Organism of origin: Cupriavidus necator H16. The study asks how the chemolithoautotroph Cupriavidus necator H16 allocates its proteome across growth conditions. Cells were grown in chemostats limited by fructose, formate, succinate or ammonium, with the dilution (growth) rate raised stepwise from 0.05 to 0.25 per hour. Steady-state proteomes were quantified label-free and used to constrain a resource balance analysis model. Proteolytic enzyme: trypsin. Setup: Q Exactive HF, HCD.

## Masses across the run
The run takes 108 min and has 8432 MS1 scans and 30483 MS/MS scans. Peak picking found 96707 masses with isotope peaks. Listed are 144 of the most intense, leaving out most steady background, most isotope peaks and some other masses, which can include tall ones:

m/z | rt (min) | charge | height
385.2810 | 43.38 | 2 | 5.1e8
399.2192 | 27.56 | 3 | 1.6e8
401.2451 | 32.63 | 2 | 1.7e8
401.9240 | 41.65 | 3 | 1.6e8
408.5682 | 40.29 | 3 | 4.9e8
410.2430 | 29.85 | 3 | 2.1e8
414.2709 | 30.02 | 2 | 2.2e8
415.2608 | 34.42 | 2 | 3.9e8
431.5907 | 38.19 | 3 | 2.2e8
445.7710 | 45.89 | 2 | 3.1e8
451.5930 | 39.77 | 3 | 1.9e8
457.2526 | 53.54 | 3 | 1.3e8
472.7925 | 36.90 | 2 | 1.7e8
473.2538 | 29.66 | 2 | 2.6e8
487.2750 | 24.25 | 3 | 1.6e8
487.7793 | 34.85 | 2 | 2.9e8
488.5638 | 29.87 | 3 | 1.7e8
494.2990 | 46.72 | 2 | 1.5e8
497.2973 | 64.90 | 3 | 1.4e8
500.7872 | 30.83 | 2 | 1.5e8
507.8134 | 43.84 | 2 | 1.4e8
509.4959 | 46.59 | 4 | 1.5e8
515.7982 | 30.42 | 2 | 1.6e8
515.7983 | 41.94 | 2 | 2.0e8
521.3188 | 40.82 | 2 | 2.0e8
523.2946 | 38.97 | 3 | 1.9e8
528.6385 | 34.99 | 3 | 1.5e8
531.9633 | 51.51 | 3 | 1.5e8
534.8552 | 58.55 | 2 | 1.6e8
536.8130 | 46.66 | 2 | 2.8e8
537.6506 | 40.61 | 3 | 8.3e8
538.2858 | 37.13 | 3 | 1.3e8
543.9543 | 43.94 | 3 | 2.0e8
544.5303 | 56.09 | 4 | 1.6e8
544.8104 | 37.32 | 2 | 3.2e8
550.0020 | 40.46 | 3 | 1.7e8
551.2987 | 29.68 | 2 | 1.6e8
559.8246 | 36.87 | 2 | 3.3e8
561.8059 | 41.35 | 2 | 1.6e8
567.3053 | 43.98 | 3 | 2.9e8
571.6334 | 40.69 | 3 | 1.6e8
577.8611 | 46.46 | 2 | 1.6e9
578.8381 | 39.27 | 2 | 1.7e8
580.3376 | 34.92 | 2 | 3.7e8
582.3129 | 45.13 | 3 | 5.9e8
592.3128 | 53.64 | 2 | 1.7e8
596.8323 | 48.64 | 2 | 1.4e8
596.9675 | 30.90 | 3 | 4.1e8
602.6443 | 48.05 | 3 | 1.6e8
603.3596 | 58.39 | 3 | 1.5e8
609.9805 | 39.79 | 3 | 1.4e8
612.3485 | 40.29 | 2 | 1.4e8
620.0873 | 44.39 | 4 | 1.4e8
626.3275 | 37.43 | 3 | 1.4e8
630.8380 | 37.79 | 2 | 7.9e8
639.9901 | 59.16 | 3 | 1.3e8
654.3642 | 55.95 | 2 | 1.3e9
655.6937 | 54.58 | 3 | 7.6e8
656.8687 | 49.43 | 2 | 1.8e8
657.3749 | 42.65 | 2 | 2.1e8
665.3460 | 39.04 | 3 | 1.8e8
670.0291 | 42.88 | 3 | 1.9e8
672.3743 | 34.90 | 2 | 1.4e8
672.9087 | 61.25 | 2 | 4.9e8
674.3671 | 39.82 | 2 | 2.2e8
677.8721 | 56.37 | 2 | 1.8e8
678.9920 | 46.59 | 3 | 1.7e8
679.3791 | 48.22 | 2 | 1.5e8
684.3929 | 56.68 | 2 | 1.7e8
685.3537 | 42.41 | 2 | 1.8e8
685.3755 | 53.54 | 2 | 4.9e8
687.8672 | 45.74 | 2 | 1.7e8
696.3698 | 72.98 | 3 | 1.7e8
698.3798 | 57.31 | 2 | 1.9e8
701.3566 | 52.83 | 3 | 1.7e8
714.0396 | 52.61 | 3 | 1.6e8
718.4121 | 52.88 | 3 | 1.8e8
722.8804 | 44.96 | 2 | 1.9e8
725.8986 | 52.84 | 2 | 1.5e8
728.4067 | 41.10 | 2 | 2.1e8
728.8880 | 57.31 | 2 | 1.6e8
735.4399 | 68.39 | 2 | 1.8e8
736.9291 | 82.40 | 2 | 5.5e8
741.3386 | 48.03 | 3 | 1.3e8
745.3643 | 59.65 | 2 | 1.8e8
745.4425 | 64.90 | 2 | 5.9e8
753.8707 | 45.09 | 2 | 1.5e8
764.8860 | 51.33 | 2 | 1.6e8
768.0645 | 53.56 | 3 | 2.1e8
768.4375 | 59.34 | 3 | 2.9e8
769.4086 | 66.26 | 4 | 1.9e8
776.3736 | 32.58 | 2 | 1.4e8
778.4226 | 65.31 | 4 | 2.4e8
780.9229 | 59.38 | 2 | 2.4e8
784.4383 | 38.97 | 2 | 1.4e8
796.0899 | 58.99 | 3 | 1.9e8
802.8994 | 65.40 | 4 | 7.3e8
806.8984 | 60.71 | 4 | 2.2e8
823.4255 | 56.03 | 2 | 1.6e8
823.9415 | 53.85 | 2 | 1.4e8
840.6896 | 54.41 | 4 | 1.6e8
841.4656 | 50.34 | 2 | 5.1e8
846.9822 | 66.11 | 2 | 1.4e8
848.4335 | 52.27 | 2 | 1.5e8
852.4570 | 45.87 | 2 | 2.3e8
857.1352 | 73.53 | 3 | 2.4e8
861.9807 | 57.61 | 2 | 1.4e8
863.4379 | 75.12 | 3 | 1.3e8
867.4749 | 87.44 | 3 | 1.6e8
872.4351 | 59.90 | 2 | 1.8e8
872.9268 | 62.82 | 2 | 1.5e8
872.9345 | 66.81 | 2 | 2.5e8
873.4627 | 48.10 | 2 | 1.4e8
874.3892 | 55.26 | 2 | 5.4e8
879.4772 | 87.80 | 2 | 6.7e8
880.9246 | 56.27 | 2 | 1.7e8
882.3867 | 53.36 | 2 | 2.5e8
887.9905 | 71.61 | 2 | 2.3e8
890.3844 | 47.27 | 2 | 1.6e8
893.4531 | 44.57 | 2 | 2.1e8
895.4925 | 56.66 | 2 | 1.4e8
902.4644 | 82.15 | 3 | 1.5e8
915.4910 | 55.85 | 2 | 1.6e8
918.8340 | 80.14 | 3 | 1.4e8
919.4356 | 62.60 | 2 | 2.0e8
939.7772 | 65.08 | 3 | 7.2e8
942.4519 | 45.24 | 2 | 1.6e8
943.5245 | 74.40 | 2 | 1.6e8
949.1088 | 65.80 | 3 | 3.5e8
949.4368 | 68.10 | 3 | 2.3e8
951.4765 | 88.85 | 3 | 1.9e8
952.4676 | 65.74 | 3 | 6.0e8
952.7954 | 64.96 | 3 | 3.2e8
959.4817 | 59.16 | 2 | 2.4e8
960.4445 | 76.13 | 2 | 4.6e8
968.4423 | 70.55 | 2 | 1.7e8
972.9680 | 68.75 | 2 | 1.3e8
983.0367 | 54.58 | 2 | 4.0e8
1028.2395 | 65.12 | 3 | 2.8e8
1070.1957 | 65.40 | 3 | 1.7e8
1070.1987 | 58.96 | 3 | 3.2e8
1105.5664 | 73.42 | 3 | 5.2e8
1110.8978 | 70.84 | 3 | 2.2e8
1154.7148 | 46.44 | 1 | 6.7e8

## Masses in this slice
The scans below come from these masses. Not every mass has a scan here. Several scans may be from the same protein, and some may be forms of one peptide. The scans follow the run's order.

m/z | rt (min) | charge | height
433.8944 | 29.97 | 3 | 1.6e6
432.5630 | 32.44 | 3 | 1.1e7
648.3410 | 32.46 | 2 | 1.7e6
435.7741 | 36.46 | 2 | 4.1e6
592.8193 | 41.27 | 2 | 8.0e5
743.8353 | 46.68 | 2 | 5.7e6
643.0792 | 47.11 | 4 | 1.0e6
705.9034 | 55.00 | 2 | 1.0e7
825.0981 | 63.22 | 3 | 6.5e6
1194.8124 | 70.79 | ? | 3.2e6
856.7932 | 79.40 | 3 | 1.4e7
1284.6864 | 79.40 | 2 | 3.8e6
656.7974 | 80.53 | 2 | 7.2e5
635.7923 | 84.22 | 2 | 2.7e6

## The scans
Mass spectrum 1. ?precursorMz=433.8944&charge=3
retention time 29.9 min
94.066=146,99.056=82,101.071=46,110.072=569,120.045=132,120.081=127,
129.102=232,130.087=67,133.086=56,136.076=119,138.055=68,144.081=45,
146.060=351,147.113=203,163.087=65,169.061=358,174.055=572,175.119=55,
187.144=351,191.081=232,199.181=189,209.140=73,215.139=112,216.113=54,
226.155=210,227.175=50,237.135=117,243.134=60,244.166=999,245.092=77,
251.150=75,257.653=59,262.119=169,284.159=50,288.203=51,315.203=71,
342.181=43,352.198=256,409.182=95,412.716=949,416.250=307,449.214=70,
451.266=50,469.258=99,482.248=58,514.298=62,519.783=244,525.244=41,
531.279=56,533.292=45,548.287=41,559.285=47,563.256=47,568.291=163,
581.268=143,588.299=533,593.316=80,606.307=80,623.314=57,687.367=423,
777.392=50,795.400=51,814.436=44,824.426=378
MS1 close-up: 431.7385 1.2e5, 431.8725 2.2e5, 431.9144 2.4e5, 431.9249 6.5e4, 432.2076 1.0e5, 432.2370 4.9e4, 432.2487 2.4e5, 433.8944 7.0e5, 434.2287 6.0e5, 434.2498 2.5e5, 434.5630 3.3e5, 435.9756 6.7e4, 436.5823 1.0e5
Proposed sequence: AW[+3.9949]TIHVGDTAPK, 0.85
Peak identities:
94.066=146 (unassigned),99.056=82 (unassigned),101.071=46 (unassigned),110.072=569 (H immonium),120.045=132 (unassigned),120.081=127 (unassigned),
129.102=232 (y1-H2O),130.087=67 (y1-NH3),133.086=56 (unassigned),136.076=119 (unassigned),138.055=68 (unassigned),144.081=45 (unassigned),
146.060=351 (unassigned),147.113=203 (y1),163.087=65 (unassigned),169.061=358 (unassigned),174.055=572 (unassigned),175.119=55 (unassigned),
187.144=351 (internal TI-CO),191.081=232 (unassigned),199.181=189 (unassigned),209.140=73 (internal HV-CO),215.139=112 (internal TI),216.113=54 (unassigned),
226.155=210 (y2-H2O),227.175=50 (unassigned),237.135=117 (internal HV),243.134=60 (unassigned),244.166=999 (y2),245.092=77 (unassigned),
251.150=75 (internal IH),257.653=59 (unassigned),262.119=169 (b2),284.159=50 (unassigned),288.203=51 (unassigned),315.203=71 (y3),
342.181=43 (unassigned),352.198=256 (internal TIH),409.182=95 (internal HVGD),412.716=949 (y8++),416.250=307 (y4),449.214=70 (unassigned),
451.266=50 (internal TIHV),469.258=99 (y9++),482.248=58 (unassigned),514.298=62 (unassigned),519.783=244 (y10++),525.244=41 (unassigned),
531.279=56 (y5),533.292=45 (unassigned),548.287=41 (unassigned),559.285=47 (unassigned),563.256=47 (unassigned),568.291=163 (unassigned),
581.268=143 (unassigned),588.299=533 (y6),593.316=80 (unassigned),606.307=80 (y11-NH3++),623.314=57 (unassigned),687.367=423 (y7),
777.392=50 (unassigned),795.400=51 (unassigned),814.436=44 (unassigned),824.426=378 (y8)

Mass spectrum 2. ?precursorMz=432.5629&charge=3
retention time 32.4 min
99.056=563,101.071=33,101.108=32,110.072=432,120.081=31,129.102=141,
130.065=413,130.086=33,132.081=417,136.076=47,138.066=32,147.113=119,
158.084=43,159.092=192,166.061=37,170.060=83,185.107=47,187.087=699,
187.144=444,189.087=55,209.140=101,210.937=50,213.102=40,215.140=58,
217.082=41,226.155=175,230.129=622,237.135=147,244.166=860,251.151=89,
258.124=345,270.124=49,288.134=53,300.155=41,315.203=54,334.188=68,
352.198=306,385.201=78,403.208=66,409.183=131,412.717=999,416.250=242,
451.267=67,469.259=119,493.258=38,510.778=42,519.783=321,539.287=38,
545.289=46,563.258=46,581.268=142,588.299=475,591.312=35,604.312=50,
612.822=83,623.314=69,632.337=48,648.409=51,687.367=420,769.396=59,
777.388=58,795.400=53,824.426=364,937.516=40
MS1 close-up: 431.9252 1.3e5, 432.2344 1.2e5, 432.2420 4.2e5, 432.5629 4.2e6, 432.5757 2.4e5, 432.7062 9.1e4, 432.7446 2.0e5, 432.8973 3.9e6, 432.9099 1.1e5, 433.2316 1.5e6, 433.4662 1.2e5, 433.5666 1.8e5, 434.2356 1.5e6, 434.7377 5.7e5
Compared with scan 1, this peptide measures about 3.99 Da lighter. The peaks in common include scan 1's y3, y4, y6, y7, y8, y8++, y9++ and y10++. Moved by the same mass: scan 1's b2 to 258.12.
Proposed sequence: AWTIHVGDTAPK, 0.99
Peak identities:
99.056=563 (unassigned),101.071=33 (unassigned),101.108=32 (K immonium),110.072=432 (H immonium),120.081=31 (unassigned),129.102=141 (y1-H2O),
130.065=413 (unassigned),130.086=33 (y1-NH3),132.081=417 (unassigned),136.076=47 (unassigned),138.066=32 (unassigned),147.113=119 (y1),
158.084=43 (unassigned),159.092=192 (W immonium),166.061=37 (unassigned),170.060=83 (unassigned),185.107=47 (unassigned),187.087=699 (unassigned),
187.144=444 (internal TI-CO),189.087=55 (internal DT-CO),209.140=101 (internal HV-CO),210.937=50 (unassigned),213.102=40 (unassigned),215.140=58 (internal TI),
217.082=41 (internal DT),226.155=175 (y2-H2O),230.129=622 (a2),237.135=147 (internal HV),244.166=860 (y2),251.151=89 (internal IH),
258.124=345 (b2),270.124=49 (internal WT-H2O),288.134=53 (internal WT),300.155=41 (unassigned),315.203=54 (y3),334.188=68 (internal TIH-H2O),
352.198=306 (internal TIH),385.201=78 (unassigned),403.208=66 (unassigned),409.183=131 (internal HVGD),412.717=999 (y8++),416.250=242 (y4),
451.267=67 (internal TIHV),469.259=119 (y9++),493.258=38 (unassigned),510.778=42 (y10-H2O++),519.783=321 (y10++),539.287=38 (unassigned),
545.289=46 (unassigned),563.258=46 (unassigned),581.268=142 (unassigned),588.299=475 (y6),591.312=35 (unassigned),604.312=50 (y11-NH3++),
612.822=83 (y11++),623.314=69 (unassigned),632.337=48 (unassigned),648.409=51 (unassigned),687.367=420 (y7),769.396=59 (unassigned),
777.388=58 (unassigned),795.400=53 (unassigned),824.426=364 (y8),937.516=40 (y9)

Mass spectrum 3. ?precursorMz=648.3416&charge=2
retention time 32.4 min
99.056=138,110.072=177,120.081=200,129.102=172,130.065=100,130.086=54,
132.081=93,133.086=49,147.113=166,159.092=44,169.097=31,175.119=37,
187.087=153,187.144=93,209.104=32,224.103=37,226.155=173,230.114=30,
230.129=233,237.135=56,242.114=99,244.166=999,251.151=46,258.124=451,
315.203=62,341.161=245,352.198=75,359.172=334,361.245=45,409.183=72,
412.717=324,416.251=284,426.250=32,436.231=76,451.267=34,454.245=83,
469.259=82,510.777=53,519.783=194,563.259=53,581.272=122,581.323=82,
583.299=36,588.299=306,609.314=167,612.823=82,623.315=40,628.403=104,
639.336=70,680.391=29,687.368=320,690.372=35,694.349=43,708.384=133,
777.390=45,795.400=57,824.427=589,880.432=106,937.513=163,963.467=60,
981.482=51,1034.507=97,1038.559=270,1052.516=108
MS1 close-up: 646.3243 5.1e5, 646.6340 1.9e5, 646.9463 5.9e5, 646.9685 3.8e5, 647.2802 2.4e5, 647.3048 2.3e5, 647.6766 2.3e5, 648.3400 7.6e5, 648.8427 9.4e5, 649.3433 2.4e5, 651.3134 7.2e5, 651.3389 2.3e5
Same neutral mass as scan 2, at another charge and at about the same time. The peaks in common include that scan's y6, y7, y8, y8++, y9, y9++, y10++ and y11++.
Proposed sequence: AWTIHVGDTAPK, 0.99
Peak identities:
99.056=138 (unassigned),110.072=177 (H immonium),120.081=200 (unassigned),129.102=172 (y1-H2O),130.065=100 (unassigned),130.086=54 (y1-NH3),
132.081=93 (unassigned),133.086=49 (unassigned),147.113=166 (y1),159.092=44 (W immonium),169.097=31 (internal AP),175.119=37 (unassigned),
187.087=153 (unassigned),187.144=93 (unassigned),209.104=32 (unassigned),224.103=37 (unassigned),226.155=173 (y2-H2O),230.114=30 (unassigned),
230.129=233 (a2),237.135=56 (internal HV),242.114=99 (unassigned),244.166=999 (y2),251.151=46 (internal IH),258.124=451 (b2),
315.203=62 (y3),341.161=245 (b3-H2O),352.198=75 (internal TIH),359.172=334 (b3),361.245=45 (unassigned),409.183=72 (internal HVGD),
412.717=324 (y8++),416.251=284 (y4),426.250=32 (unassigned),436.231=76 (unassigned),451.267=34 (internal TIHV),454.245=83 (b4-H2O),
469.259=82 (y9++),510.777=53 (y10-H2O++),519.783=194 (y10++),563.259=53 (unassigned),581.272=122 (unassigned),581.323=82 (a5),
583.299=36 (unassigned),588.299=306 (y6),609.314=167 (b5),612.823=82 (y11++),623.315=40 (unassigned),628.403=104 (unassigned),
639.336=70 (prec-H2O++),680.391=29 (a6),687.368=320 (y7),690.372=35 (b6-H2O),694.349=43 (unassigned),708.384=133 (b6),
777.390=45 (unassigned),795.400=57 (unassigned),824.427=589 (y8),880.432=106 (b8),937.513=163 (y9),963.467=60 (b9-H2O),
981.482=51 (b9),1034.507=97 (b10-H2O),1038.559=270 (y10),1052.516=108 (b10)

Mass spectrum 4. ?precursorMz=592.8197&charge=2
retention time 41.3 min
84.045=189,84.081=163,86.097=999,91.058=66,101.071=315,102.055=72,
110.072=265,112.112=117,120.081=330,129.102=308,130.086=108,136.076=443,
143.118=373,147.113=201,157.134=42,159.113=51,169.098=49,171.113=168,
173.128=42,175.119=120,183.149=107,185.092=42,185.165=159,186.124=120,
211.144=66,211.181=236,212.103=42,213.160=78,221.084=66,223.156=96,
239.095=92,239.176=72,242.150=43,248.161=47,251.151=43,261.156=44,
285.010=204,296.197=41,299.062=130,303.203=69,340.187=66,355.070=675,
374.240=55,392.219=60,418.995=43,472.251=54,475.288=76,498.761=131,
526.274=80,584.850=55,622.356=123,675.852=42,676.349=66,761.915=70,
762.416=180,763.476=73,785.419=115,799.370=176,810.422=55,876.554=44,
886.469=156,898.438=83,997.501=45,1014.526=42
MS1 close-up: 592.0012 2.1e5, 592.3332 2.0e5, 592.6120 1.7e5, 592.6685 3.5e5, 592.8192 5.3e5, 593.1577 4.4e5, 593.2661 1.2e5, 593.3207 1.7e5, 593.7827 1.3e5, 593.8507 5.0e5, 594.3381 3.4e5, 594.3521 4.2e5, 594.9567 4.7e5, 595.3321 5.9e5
Proposed sequence: GLQTYFTAGVK, 0.99
Peak identities:
84.045=189 (Q-NH3 immonium),84.081=163 (K-NH3 immonium),86.097=999 (L/I immonium),91.058=66 (unassigned),101.071=315 (Q immonium),102.055=72 (unassigned),
110.072=265 (unassigned),112.112=117 (unassigned),120.081=330 (F immonium),129.102=308 (y1-H2O),130.086=108 (y1-NH3),136.076=443 (Y immonium),
143.118=373 (a2),147.113=201 (y1),157.134=42 (unassigned),159.113=51 (unassigned),169.098=49 (unassigned),171.113=168 (b2),
173.128=42 (unassigned),175.119=120 (unassigned),183.149=107 (unassigned),185.092=42 (unassigned),185.165=159 (unassigned),186.124=120 (unassigned),
211.144=66 (unassigned),211.181=236 (unassigned),212.103=42 (unassigned),213.160=78 (unassigned),221.084=66 (unassigned),223.156=96 (unassigned),
239.095=92 (unassigned),239.176=72 (unassigned),242.150=43 (unassigned),248.161=47 (unassigned),251.151=43 (unassigned),261.156=44 (unassigned),
285.010=204 (unassigned),296.197=41 (unassigned),299.062=130 (unassigned),303.203=69 (y3),340.187=66 (unassigned),355.070=675 (unassigned),
374.240=55 (y4),392.219=60 (unassigned),418.995=43 (unassigned),472.251=54 (unassigned),475.288=76 (y5),498.761=131 (y9-H2O++),
526.274=80 (unassigned),584.850=55 (unassigned),622.356=123 (y6),675.852=42 (unassigned),676.349=66 (unassigned),761.915=70 (unassigned),
762.416=180 (unassigned),763.476=73 (unassigned),785.419=115 (y7),799.370=176 (unassigned),810.422=55 (unassigned),876.554=44 (unassigned),
886.469=156 (y8),898.438=83 (unassigned),997.501=45 (y9-NH3),1014.526=42 (y9)

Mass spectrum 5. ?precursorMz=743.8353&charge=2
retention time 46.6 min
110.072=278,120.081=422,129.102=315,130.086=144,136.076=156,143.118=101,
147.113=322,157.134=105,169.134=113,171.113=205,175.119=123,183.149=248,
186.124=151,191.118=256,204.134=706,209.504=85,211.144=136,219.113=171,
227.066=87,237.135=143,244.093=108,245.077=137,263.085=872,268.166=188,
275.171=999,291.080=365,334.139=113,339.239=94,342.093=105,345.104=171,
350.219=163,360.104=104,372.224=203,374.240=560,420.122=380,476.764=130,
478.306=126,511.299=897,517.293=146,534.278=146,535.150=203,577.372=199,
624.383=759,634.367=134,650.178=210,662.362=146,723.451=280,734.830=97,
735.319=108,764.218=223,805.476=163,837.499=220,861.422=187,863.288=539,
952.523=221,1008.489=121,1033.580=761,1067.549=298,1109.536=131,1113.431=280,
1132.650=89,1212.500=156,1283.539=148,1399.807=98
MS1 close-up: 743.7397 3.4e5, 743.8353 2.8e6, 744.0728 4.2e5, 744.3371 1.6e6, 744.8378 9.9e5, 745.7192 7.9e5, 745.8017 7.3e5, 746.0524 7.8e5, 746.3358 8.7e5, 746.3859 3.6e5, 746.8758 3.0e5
Proposed sequence: C[+39.9949]FEDDNVIHVAGK, 0.75
Peak identities:
110.072=278 (H immonium),120.081=422 (F immonium),129.102=315 (y1-H2O),130.086=144 (y1-NH3),136.076=156 (unassigned),143.118=101 (internal VA-CO),
147.113=322 (y1),157.134=105 (unassigned),169.134=113 (unassigned),171.113=205 (internal VA),175.119=123 (unassigned),183.149=248 (unassigned),
186.124=151 (y2-H2O),191.118=256 (unassigned),204.134=706 (y2),209.504=85 (unassigned),211.144=136 (unassigned),219.113=171 (unassigned),
227.066=87 (internal ED-H2O),237.135=143 (internal HV),244.093=108 (unassigned),245.077=137 (internal ED),263.085=872 (a2),268.166=188 (unassigned),
275.171=999 (y3),291.080=365 (b2),334.139=113 (unassigned),339.239=94 (unassigned),342.093=105 (internal EDD-H2O),345.104=171 (internal DDN),
350.219=163 (internal VIH),360.104=104 (internal EDD),372.224=203 (unassigned),374.240=560 (y4),420.122=380 (b3),476.764=130 (y9++),
478.306=126 (unassigned),511.299=897 (y5),517.293=146 (unassigned),534.278=146 (y10++),535.150=203 (b4),577.372=199 (unassigned),
624.383=759 (y6),634.367=134 (unassigned),650.178=210 (b5),662.362=146 (unassigned),723.451=280 (y7),734.830=97 (prec-H2O++),
735.319=108 (prec-NH3++),764.218=223 (b6),805.476=163 (unassigned),837.499=220 (y8),861.422=187 (unassigned),863.288=539 (b7),
952.523=221 (y9),1008.489=121 (unassigned),1033.580=761 (unassigned),1067.549=298 (y10),1109.536=131 (unassigned),1113.431=280 (b9),
1132.650=89 (unassigned),1212.500=156 (b10),1283.539=148 (b11),1399.807=98 (unassigned)

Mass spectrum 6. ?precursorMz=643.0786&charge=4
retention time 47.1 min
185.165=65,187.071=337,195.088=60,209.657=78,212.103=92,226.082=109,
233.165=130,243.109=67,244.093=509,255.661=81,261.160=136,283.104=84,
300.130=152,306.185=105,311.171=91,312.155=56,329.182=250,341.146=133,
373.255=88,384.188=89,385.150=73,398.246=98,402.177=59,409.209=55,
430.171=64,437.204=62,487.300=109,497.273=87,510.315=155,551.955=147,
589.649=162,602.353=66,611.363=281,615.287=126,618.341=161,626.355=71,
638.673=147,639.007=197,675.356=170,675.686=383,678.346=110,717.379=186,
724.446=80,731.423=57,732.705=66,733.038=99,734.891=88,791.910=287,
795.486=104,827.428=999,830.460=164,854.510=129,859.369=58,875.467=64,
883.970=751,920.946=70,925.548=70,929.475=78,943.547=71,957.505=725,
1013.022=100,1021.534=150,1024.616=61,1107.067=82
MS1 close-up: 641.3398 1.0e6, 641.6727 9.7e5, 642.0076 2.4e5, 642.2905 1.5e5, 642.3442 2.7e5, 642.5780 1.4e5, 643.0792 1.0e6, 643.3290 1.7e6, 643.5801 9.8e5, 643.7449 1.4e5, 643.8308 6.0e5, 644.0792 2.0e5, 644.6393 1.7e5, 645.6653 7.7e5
Proposed sequence: GEGLGNQFLANIREC[+57.0215]DAITHVVR, 0.99
Peak identities:
185.165=65 (unassigned),187.071=337 (b2),195.088=60 (unassigned),209.657=78 (unassigned),212.103=92 (unassigned),226.082=109 (b3-H2O),
233.165=130 (internal FL-CO),243.109=67 (internal NQ),244.093=509 (b3),255.661=81 (y4++),261.160=136 (internal FL),283.104=84 (unassigned),
300.130=152 (internal GNQ),306.185=105 (y5++),311.171=91 (unassigned),312.155=56 (unassigned),329.182=250 (unassigned),341.146=133 (unassigned),
373.255=88 (y3),384.188=89 (unassigned),385.150=73 (unassigned),398.246=98 (y7++),402.177=59 (unassigned),409.209=55 (unassigned),
430.171=64 (unassigned),437.204=62 (unassigned),487.300=109 (unassigned),497.273=87 (unassigned),510.315=155 (y4),551.955=147 (y14+++),
589.649=162 (y15+++),602.353=66 (unassigned),611.363=281 (y5),615.287=126 (unassigned),618.341=161 (unassigned),626.355=71 (unassigned),
638.673=147 (y16+++),639.007=197 (y16+++ isotope),675.356=170 (unassigned),675.686=383 (unassigned),678.346=110 (y11++),717.379=186 (unassigned),
724.446=80 (y6),731.423=57 (unassigned),732.705=66 (unassigned),733.038=99 (unassigned),734.891=88 (y12++),791.910=287 (y13++),
795.486=104 (y7),827.428=999 (y14++),830.460=164 (unassigned),854.510=129 (unassigned),859.369=58 (unassigned),875.467=64 (unassigned),
883.970=751 (y15++),920.946=70 (unassigned),925.548=70 (unassigned),929.475=78 (unassigned),943.547=71 (unassigned),957.505=725 (y16++),
1013.022=100 (y17-NH3++),1021.534=150 (y17++),1024.616=61 (unassigned),1107.067=82 (y19++)

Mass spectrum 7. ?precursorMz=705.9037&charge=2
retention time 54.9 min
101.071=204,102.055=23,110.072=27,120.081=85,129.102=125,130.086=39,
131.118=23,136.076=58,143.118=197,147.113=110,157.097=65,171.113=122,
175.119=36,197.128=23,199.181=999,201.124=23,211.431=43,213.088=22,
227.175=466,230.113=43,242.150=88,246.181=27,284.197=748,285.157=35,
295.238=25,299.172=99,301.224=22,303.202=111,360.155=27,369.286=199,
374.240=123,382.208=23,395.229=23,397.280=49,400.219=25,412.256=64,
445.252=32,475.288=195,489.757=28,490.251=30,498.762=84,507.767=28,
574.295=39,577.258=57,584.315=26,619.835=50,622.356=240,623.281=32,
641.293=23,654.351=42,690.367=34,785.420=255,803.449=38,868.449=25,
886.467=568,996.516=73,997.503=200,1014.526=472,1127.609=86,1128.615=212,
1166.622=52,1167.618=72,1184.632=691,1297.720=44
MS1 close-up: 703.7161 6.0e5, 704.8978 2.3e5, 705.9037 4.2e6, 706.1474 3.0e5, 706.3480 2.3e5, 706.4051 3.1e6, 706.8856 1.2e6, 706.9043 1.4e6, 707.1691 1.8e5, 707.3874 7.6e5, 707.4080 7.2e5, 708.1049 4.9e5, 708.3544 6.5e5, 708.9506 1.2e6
Compared with scan 4, this peptide measures about 226.17 Da heavier. Shared peaks include that scan's y1, y3, y4, y5, y6, y7, y8 and y9. Moved by the same mass: that scan's b2 to 397.28 (b4 here).
Proposed sequence: LLGLQTYFTAGVK, 0.99
Peak identities:
101.071=204 (Q immonium),102.055=23 (unassigned),110.072=27 (unassigned),120.081=85 (F immonium),129.102=125 (y1-H2O),130.086=39 (y1-NH3),
131.118=23 (unassigned),136.076=58 (Y immonium),143.118=197 (internal LG-CO),147.113=110 (y1),157.097=65 (unassigned),171.113=122 (internal LG),
175.119=36 (unassigned),197.128=23 (unassigned),199.181=999 (a2),201.124=23 (unassigned),211.431=43 (unassigned),213.088=22 (unassigned),
227.175=466 (b2),230.113=43 (internal QT),242.150=88 (internal LQ),246.181=27 (y2),284.197=748 (b3),285.157=35 (unassigned),
295.238=25 (unassigned),299.172=99 (internal GLQ),301.224=22 (unassigned),303.202=111 (y3),360.155=27 (unassigned),369.286=199 (a4),
374.240=123 (y4),382.208=23 (unassigned),395.229=23 (unassigned),397.280=49 (b4),400.219=25 (internal GLQT),412.256=64 (internal LGLQ),
445.252=32 (unassigned),475.288=195 (y5),489.757=28 (unassigned),490.251=30 (unassigned),498.762=84 (y9-H2O++),507.767=28 (y9++),
574.295=39 (unassigned),577.258=57 (unassigned),584.315=26 (unassigned),619.835=50 (unassigned),622.356=240 (y6),623.281=32 (unassigned),
641.293=23 (unassigned),654.351=42 (unassigned),690.367=34 (unassigned),785.420=255 (y7),803.449=38 (unassigned),868.449=25 (y8-H2O),
886.467=568 (y8),996.516=73 (y9-H2O),997.503=200 (y9-NH3),1014.526=472 (y9),1127.609=86 (y10),1128.615=212 (unassigned),
1166.622=52 (y11-H2O),1167.618=72 (y11-H2O isotope),1184.632=691 (y11),1297.720=44 (y12)
Probable second peptide in the scan: GVQPDILDTVLDK [z=2] - b2 (157.10); b3 (285.16); b4 (382.21); y6 (690.37); y7 (803.45); y10 (1128.62)

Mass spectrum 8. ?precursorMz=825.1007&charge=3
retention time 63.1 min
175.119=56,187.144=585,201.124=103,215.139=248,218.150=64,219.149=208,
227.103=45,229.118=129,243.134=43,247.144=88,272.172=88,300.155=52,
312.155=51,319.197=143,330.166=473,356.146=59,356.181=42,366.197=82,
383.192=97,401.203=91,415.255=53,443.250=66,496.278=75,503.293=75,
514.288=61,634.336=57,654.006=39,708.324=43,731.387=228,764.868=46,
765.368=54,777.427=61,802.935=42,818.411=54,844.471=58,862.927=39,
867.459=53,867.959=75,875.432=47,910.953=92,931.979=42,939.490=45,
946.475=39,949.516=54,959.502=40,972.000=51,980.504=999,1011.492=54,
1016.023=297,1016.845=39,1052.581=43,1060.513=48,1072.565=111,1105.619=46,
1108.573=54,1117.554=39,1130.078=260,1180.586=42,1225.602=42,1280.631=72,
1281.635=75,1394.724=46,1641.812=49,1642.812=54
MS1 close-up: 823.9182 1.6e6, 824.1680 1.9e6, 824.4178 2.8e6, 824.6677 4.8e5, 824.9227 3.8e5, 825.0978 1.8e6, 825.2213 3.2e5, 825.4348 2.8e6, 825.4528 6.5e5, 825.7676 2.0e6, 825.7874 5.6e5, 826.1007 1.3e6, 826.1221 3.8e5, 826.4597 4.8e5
Proposed sequence: TLDLAPEEWEAIRPFC[+57.0215]LITAK, 0.99
Peak identities:
175.119=56 (unassigned),187.144=585 (a2),201.124=103 (y2-NH3),215.139=248 (b2),218.150=64 (y2),219.149=208 (unassigned),
227.103=45 (internal PE),229.118=129 (internal LD),243.134=43 (unassigned),247.144=88 (unassigned),272.172=88 (unassigned),300.155=52 (internal DLA),
312.155=51 (b3-H2O),319.197=143 (y3),330.166=473 (b3),356.146=59 (internal PEE),356.181=42 (unassigned),366.197=82 (unassigned),
383.192=97 (unassigned),401.203=91 (unassigned),415.255=53 (y4-NH3),443.250=66 (b4),496.278=75 (b5-H2O),503.293=75 (unassigned),
514.288=61 (b5),634.336=57 (unassigned),654.006=39 (unassigned),708.324=43 (unassigned),731.387=228 (unassigned),764.868=46 (unassigned),
765.368=54 (unassigned),777.427=61 (unassigned),802.935=42 (y13++),818.411=54 (unassigned),844.471=58 (unassigned),862.927=39 (unassigned),
867.459=53 (y14++),867.959=75 (y14++ isotope),875.432=47 (unassigned),910.953=92 (unassigned),931.979=42 (y15++),939.490=45 (unassigned),
946.475=39 (unassigned),949.516=54 (y8),959.502=40 (unassigned),972.000=51 (unassigned),980.504=999 (y16++),1011.492=54 (unassigned),
1016.023=297 (y17++),1016.845=39 (unassigned),1052.581=43 (unassigned),1060.513=48 (unassigned),1072.565=111 (y18++),1105.619=46 (y9),
1108.573=54 (unassigned),1117.554=39 (unassigned),1130.078=260 (y19++),1180.586=42 (unassigned),1225.602=42 (unassigned),1280.631=72 (unassigned),
1281.635=75 (unassigned),1394.724=46 (unassigned),1641.812=49 (unassigned),1642.812=54 (unassigned)

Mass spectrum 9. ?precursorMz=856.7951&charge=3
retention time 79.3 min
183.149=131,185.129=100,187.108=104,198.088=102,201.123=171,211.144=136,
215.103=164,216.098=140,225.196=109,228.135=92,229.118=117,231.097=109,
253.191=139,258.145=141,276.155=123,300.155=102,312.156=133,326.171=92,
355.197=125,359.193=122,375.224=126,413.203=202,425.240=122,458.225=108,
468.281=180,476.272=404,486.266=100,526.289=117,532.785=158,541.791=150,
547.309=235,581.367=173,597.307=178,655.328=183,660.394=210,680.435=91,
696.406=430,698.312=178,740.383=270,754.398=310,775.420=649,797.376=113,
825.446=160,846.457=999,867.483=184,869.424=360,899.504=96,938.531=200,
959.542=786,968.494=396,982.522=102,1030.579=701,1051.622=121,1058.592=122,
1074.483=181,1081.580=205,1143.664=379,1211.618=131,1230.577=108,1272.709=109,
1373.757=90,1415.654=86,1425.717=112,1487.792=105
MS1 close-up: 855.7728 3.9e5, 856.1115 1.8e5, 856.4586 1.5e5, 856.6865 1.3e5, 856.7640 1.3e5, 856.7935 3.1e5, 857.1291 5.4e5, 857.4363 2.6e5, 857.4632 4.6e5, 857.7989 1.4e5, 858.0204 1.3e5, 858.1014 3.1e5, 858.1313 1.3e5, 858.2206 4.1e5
Proposed sequence: VDPLSDIEVINTELALADLATVEK, 0.99
Peak identities:
183.149=131 (internal PL-CO),185.129=100 (internal LA),187.108=104 (a2),198.088=102 (internal NT-H2O),201.123=171 (internal LS),211.144=136 (internal PL),
215.103=164 (b2),216.098=140 (internal NT),225.196=109 (unassigned),228.135=92 (internal IN),229.118=117 (internal DI),231.097=109 (internal TE),
253.191=139 (unassigned),258.145=141 (y2-H2O),276.155=123 (y2),300.155=102 (internal LAD),312.156=133 (b3),326.171=92 (internal DPL),
355.197=125 (unassigned),359.193=122 (unassigned),375.224=126 (y3),413.203=202 (internal DPLS),425.240=122 (b4),458.225=108 (internal INTE),
468.281=180 (unassigned),476.272=404 (y4),486.266=100 (unassigned),526.289=117 (internal PLSDI),532.785=158 (unassigned),541.791=150 (unassigned),
547.309=235 (y5),581.367=173 (unassigned),597.307=178 (unassigned),655.328=183 (internal PLSDIE),660.394=210 (y6),680.435=91 (unassigned),
696.406=430 (unassigned),698.312=178 (unassigned),740.383=270 (b7),754.398=310 (unassigned),775.420=649 (y7),797.376=113 (unassigned),
825.446=160 (unassigned),846.457=999 (y8),867.483=184 (unassigned),869.424=360 (b8),899.504=96 (unassigned),938.531=200 (unassigned),
959.542=786 (y9),968.494=396 (b9),982.522=102 (unassigned),1030.579=701 (y10),1051.622=121 (unassigned),1058.592=122 (unassigned),
1074.483=181 (unassigned),1081.580=205 (b10),1143.664=379 (y11),1211.618=131 (unassigned),1230.577=108 (unassigned),1272.709=109 (y12),
1373.757=90 (y13),1415.654=86 (unassigned),1425.717=112 (b13),1487.792=105 (y14)

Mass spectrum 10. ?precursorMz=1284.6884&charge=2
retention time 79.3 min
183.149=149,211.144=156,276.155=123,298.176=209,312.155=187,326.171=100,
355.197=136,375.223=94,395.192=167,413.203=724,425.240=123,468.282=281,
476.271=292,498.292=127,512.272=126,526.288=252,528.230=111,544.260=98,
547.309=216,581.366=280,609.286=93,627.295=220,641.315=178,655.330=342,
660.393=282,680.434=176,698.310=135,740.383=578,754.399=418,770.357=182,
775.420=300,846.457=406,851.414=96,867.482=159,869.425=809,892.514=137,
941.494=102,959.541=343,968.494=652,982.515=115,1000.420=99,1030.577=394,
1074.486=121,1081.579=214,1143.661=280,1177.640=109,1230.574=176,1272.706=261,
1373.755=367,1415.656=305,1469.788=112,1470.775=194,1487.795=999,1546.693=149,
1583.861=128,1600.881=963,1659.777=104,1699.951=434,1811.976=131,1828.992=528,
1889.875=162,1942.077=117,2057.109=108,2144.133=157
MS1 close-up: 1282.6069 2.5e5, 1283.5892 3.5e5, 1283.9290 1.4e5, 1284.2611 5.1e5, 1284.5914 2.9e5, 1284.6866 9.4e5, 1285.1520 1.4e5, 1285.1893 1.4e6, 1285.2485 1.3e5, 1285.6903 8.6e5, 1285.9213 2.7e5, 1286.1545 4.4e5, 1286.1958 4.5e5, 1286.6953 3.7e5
The same neutral mass as scan 9, in a different charge state and at about the same time. Recurring here: that scan's y7, y8, y9, y10, y11, y12, y13 and y14.
Proposed sequence: VDPLSDIEVINTELALADLATVEK, 0.99
Peak identities:
183.149=149 (internal PL-CO),211.144=156 (internal PL),276.155=123 (y2),298.176=209 (internal PLS),312.155=187 (b3),326.171=100 (internal DPL),
355.197=136 (unassigned),375.223=94 (y3),395.192=167 (unassigned),413.203=724 (internal DPLS),425.240=123 (b4),468.282=281 (unassigned),
476.271=292 (y4),498.292=127 (unassigned),512.272=126 (b5),526.288=252 (internal PLSDI),528.230=111 (unassigned),544.260=98 (unassigned),
547.309=216 (y5),581.366=280 (unassigned),609.286=93 (b6-H2O),627.295=220 (b6),641.315=178 (unassigned),655.330=342 (internal PLSDIE),
660.393=282 (y6),680.434=176 (unassigned),698.310=135 (unassigned),740.383=578 (b7),754.399=418 (unassigned),770.357=182 (unassigned),
775.420=300 (y7),846.457=406 (y8),851.414=96 (b8-H2O),867.482=159 (unassigned),869.425=809 (b8),892.514=137 (unassigned),
941.494=102 (unassigned),959.541=343 (y9),968.494=652 (b9),982.515=115 (unassigned),1000.420=99 (unassigned),1030.577=394 (y10),
1074.486=121 (unassigned),1081.579=214 (b10),1143.661=280 (y11),1177.640=109 (y22++),1230.574=176 (unassigned),1272.706=261 (y12),
1373.755=367 (y13),1415.656=305 (unassigned),1469.788=112 (y14-H2O),1470.775=194 (y14-NH3),1487.795=999 (y14),1546.693=149 (unassigned),
1583.861=128 (y15-NH3),1600.881=963 (y15),1659.777=104 (unassigned),1699.951=434 (y16),1811.976=131 (y17-NH3),1828.992=528 (y17),
1889.875=162 (unassigned),1942.077=117 (y18),2057.109=108 (y19),2144.133=157 (y20)

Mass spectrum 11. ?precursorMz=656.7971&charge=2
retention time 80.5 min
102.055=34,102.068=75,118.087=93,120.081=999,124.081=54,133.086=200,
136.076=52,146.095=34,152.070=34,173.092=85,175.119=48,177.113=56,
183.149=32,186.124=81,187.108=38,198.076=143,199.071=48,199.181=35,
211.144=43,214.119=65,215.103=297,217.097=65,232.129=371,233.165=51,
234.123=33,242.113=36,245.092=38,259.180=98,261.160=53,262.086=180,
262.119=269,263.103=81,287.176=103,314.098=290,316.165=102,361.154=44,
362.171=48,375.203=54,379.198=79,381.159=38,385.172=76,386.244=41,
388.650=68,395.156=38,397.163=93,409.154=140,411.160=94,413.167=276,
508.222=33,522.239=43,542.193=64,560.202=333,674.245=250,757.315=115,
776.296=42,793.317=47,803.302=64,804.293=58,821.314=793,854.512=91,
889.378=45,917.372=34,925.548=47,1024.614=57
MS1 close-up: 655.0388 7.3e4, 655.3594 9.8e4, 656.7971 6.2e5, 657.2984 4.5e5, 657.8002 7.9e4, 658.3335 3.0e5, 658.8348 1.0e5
Proposed sequence: [+26.0157]-DGDVM[+15.9949]NFLFNV, 0.80
Peak identities:
102.055=34 (unassigned),102.068=75 (unassigned),118.087=93 (y1),120.081=999 (F immonium),124.081=54 (unassigned),133.086=200 (unassigned),
136.076=52 (unassigned),146.095=34 (unassigned),152.070=34 (unassigned),173.092=85 (unassigned),175.119=48 (unassigned),177.113=56 (unassigned),
183.149=32 (unassigned),186.124=81 (unassigned),187.108=38 (unassigned),198.076=143 (unassigned),199.071=48 (b2),199.181=35 (unassigned),
211.144=43 (unassigned),214.119=65 (y2-H2O),215.103=297 (y2-NH3),217.097=65 (unassigned),232.129=371 (y2),233.165=51 (internal FL-CO),
234.123=33 (internal NF-CO),242.113=36 (unassigned),245.092=38 (unassigned),259.180=98 (unassigned),261.160=53 (internal FL),262.086=180 (internal M[+15.9949]N),
262.119=269 (internal NF),263.103=81 (unassigned),287.176=103 (unassigned),314.098=290 (b3),316.165=102 (unassigned),361.154=44 (internal VM[+15.9949]N),
362.171=48 (y3-NH3),375.203=54 (internal NFL),379.198=79 (y3),381.159=38 (unassigned),385.172=76 (a4),386.244=41 (unassigned),
388.650=68 (unassigned),395.156=38 (b4-H2O),397.163=93 (unassigned),409.154=140 (internal M[+15.9949]NF),411.160=94 (unassigned),413.167=276 (b4),
508.222=33 (internal VM[+15.9949]NF),522.239=43 (internal M[+15.9949]NFL),542.193=64 (b5-H2O),560.202=333 (b5),674.245=250 (b6),757.315=115 (b7-CH4SO),
776.296=42 (unassigned),793.317=47 (a7),803.302=64 (b7-H2O),804.293=58 (b7-NH3),821.314=793 (b7),854.512=91 (unassigned),
889.378=45 (unassigned),917.372=34 (b8-NH3),925.548=47 (unassigned),1024.614=57 (unassigned)

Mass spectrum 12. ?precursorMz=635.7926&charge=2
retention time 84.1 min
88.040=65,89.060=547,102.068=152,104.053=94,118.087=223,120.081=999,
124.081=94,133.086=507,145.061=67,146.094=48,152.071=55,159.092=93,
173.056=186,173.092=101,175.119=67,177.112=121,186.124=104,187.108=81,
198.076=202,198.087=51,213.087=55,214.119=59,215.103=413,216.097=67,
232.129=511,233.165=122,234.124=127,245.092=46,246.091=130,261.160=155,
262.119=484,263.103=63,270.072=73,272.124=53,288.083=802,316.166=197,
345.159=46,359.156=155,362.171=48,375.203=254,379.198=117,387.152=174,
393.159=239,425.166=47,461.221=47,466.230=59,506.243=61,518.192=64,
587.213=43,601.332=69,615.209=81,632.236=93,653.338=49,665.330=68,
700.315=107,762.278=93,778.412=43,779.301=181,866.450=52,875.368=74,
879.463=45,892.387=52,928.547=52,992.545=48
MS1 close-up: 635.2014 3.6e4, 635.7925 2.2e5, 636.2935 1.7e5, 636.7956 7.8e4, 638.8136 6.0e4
Proposed sequence: DGDVMNFLFNV, 0.99
Peak identities:
88.040=65 (a1),89.060=547 (unassigned),102.068=152 (unassigned),104.053=94 (M immonium),118.087=223 (y1),120.081=999 (F immonium),
124.081=94 (unassigned),133.086=507 (unassigned),145.061=67 (a2),146.094=48 (unassigned),152.071=55 (unassigned),159.092=93 (unassigned),
173.056=186 (b2),173.092=101 (unassigned),175.119=67 (unassigned),177.112=121 (unassigned),186.124=104 (unassigned),187.108=81 (unassigned),
198.076=202 (unassigned),198.087=51 (unassigned),213.087=55 (unassigned),214.119=59 (y2-H2O),215.103=413 (y2-NH3),216.097=67 (unassigned),
232.129=511 (y2),233.165=122 (internal FL-CO),234.124=127 (internal NF-CO),245.092=46 (unassigned),246.091=130 (internal MN),261.160=155 (internal FL),
262.119=484 (internal NF),263.103=63 (unassigned),270.072=73 (b3-H2O),272.124=53 (internal GDV),288.083=802 (b3),316.166=197 (unassigned),
345.159=46 (internal VMN),359.156=155 (a4),362.171=48 (y3-NH3),375.203=254 (internal NFL),379.198=117 (y3),387.152=174 (b4),
393.159=239 (internal MNF),425.166=47 (unassigned),461.221=47 (unassigned),466.230=59 (unassigned),506.243=61 (internal MNFL),518.192=64 (b5),
587.213=43 (unassigned),601.332=69 (unassigned),615.209=81 (b6-NH3),632.236=93 (b6),653.338=49 (unassigned),665.330=68 (unassigned),
700.315=107 (unassigned),762.278=93 (b7-NH3),778.412=43 (unassigned),779.301=181 (b7),866.450=52 (unassigned),875.368=74 (b8-NH3),
879.463=45 (unassigned),892.387=52 (b8),928.547=52 (unassigned),992.545=48 (unassigned)

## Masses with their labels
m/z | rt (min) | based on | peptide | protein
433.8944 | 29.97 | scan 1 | AW[+3.9949]TIHVGDTAPK | ychF
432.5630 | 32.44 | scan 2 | AWTIHVGDTAPK | ychF
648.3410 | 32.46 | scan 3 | AWTIHVGDTAPK | ychF
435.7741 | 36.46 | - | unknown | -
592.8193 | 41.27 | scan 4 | GLQTYFTAGVK | ychF
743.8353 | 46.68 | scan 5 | C[+39.9949]FEDDNVIHVAGK (uncertain) | ychF, if the peptide is right
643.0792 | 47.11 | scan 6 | GEGLGNQFLANIREC[+57.0215]DAITHVVR | ychF
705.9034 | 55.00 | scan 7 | LLGLQTYFTAGVK | ychF
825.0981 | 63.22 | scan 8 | TLDLAPEEWEAIRPFC[+57.0215]LITAK | ychF
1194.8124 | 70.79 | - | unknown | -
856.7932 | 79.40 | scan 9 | VDPLSDIEVINTELALADLATVEK | ychF
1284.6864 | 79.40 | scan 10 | VDPLSDIEVINTELALADLATVEK | ychF
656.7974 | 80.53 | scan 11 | [+26.0157]-DGDVM[+15.9949]NFLFNV (uncertain) | ychF, if the peptide is right
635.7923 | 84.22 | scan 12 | DGDVMNFLFNV | ychF

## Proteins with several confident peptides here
- Scans 1, 2, 3, 4, 6, 7, 8, 9, 10 and 12: 7 peptides of Ribosome-binding ATPase YchF (ychF, Q0K6G9). These scans cover residues 83-105, 119-142, 180-200, 276-288, 292-303 and 353-363 of its 363 residues. Scans 5 and 11 may belong here too.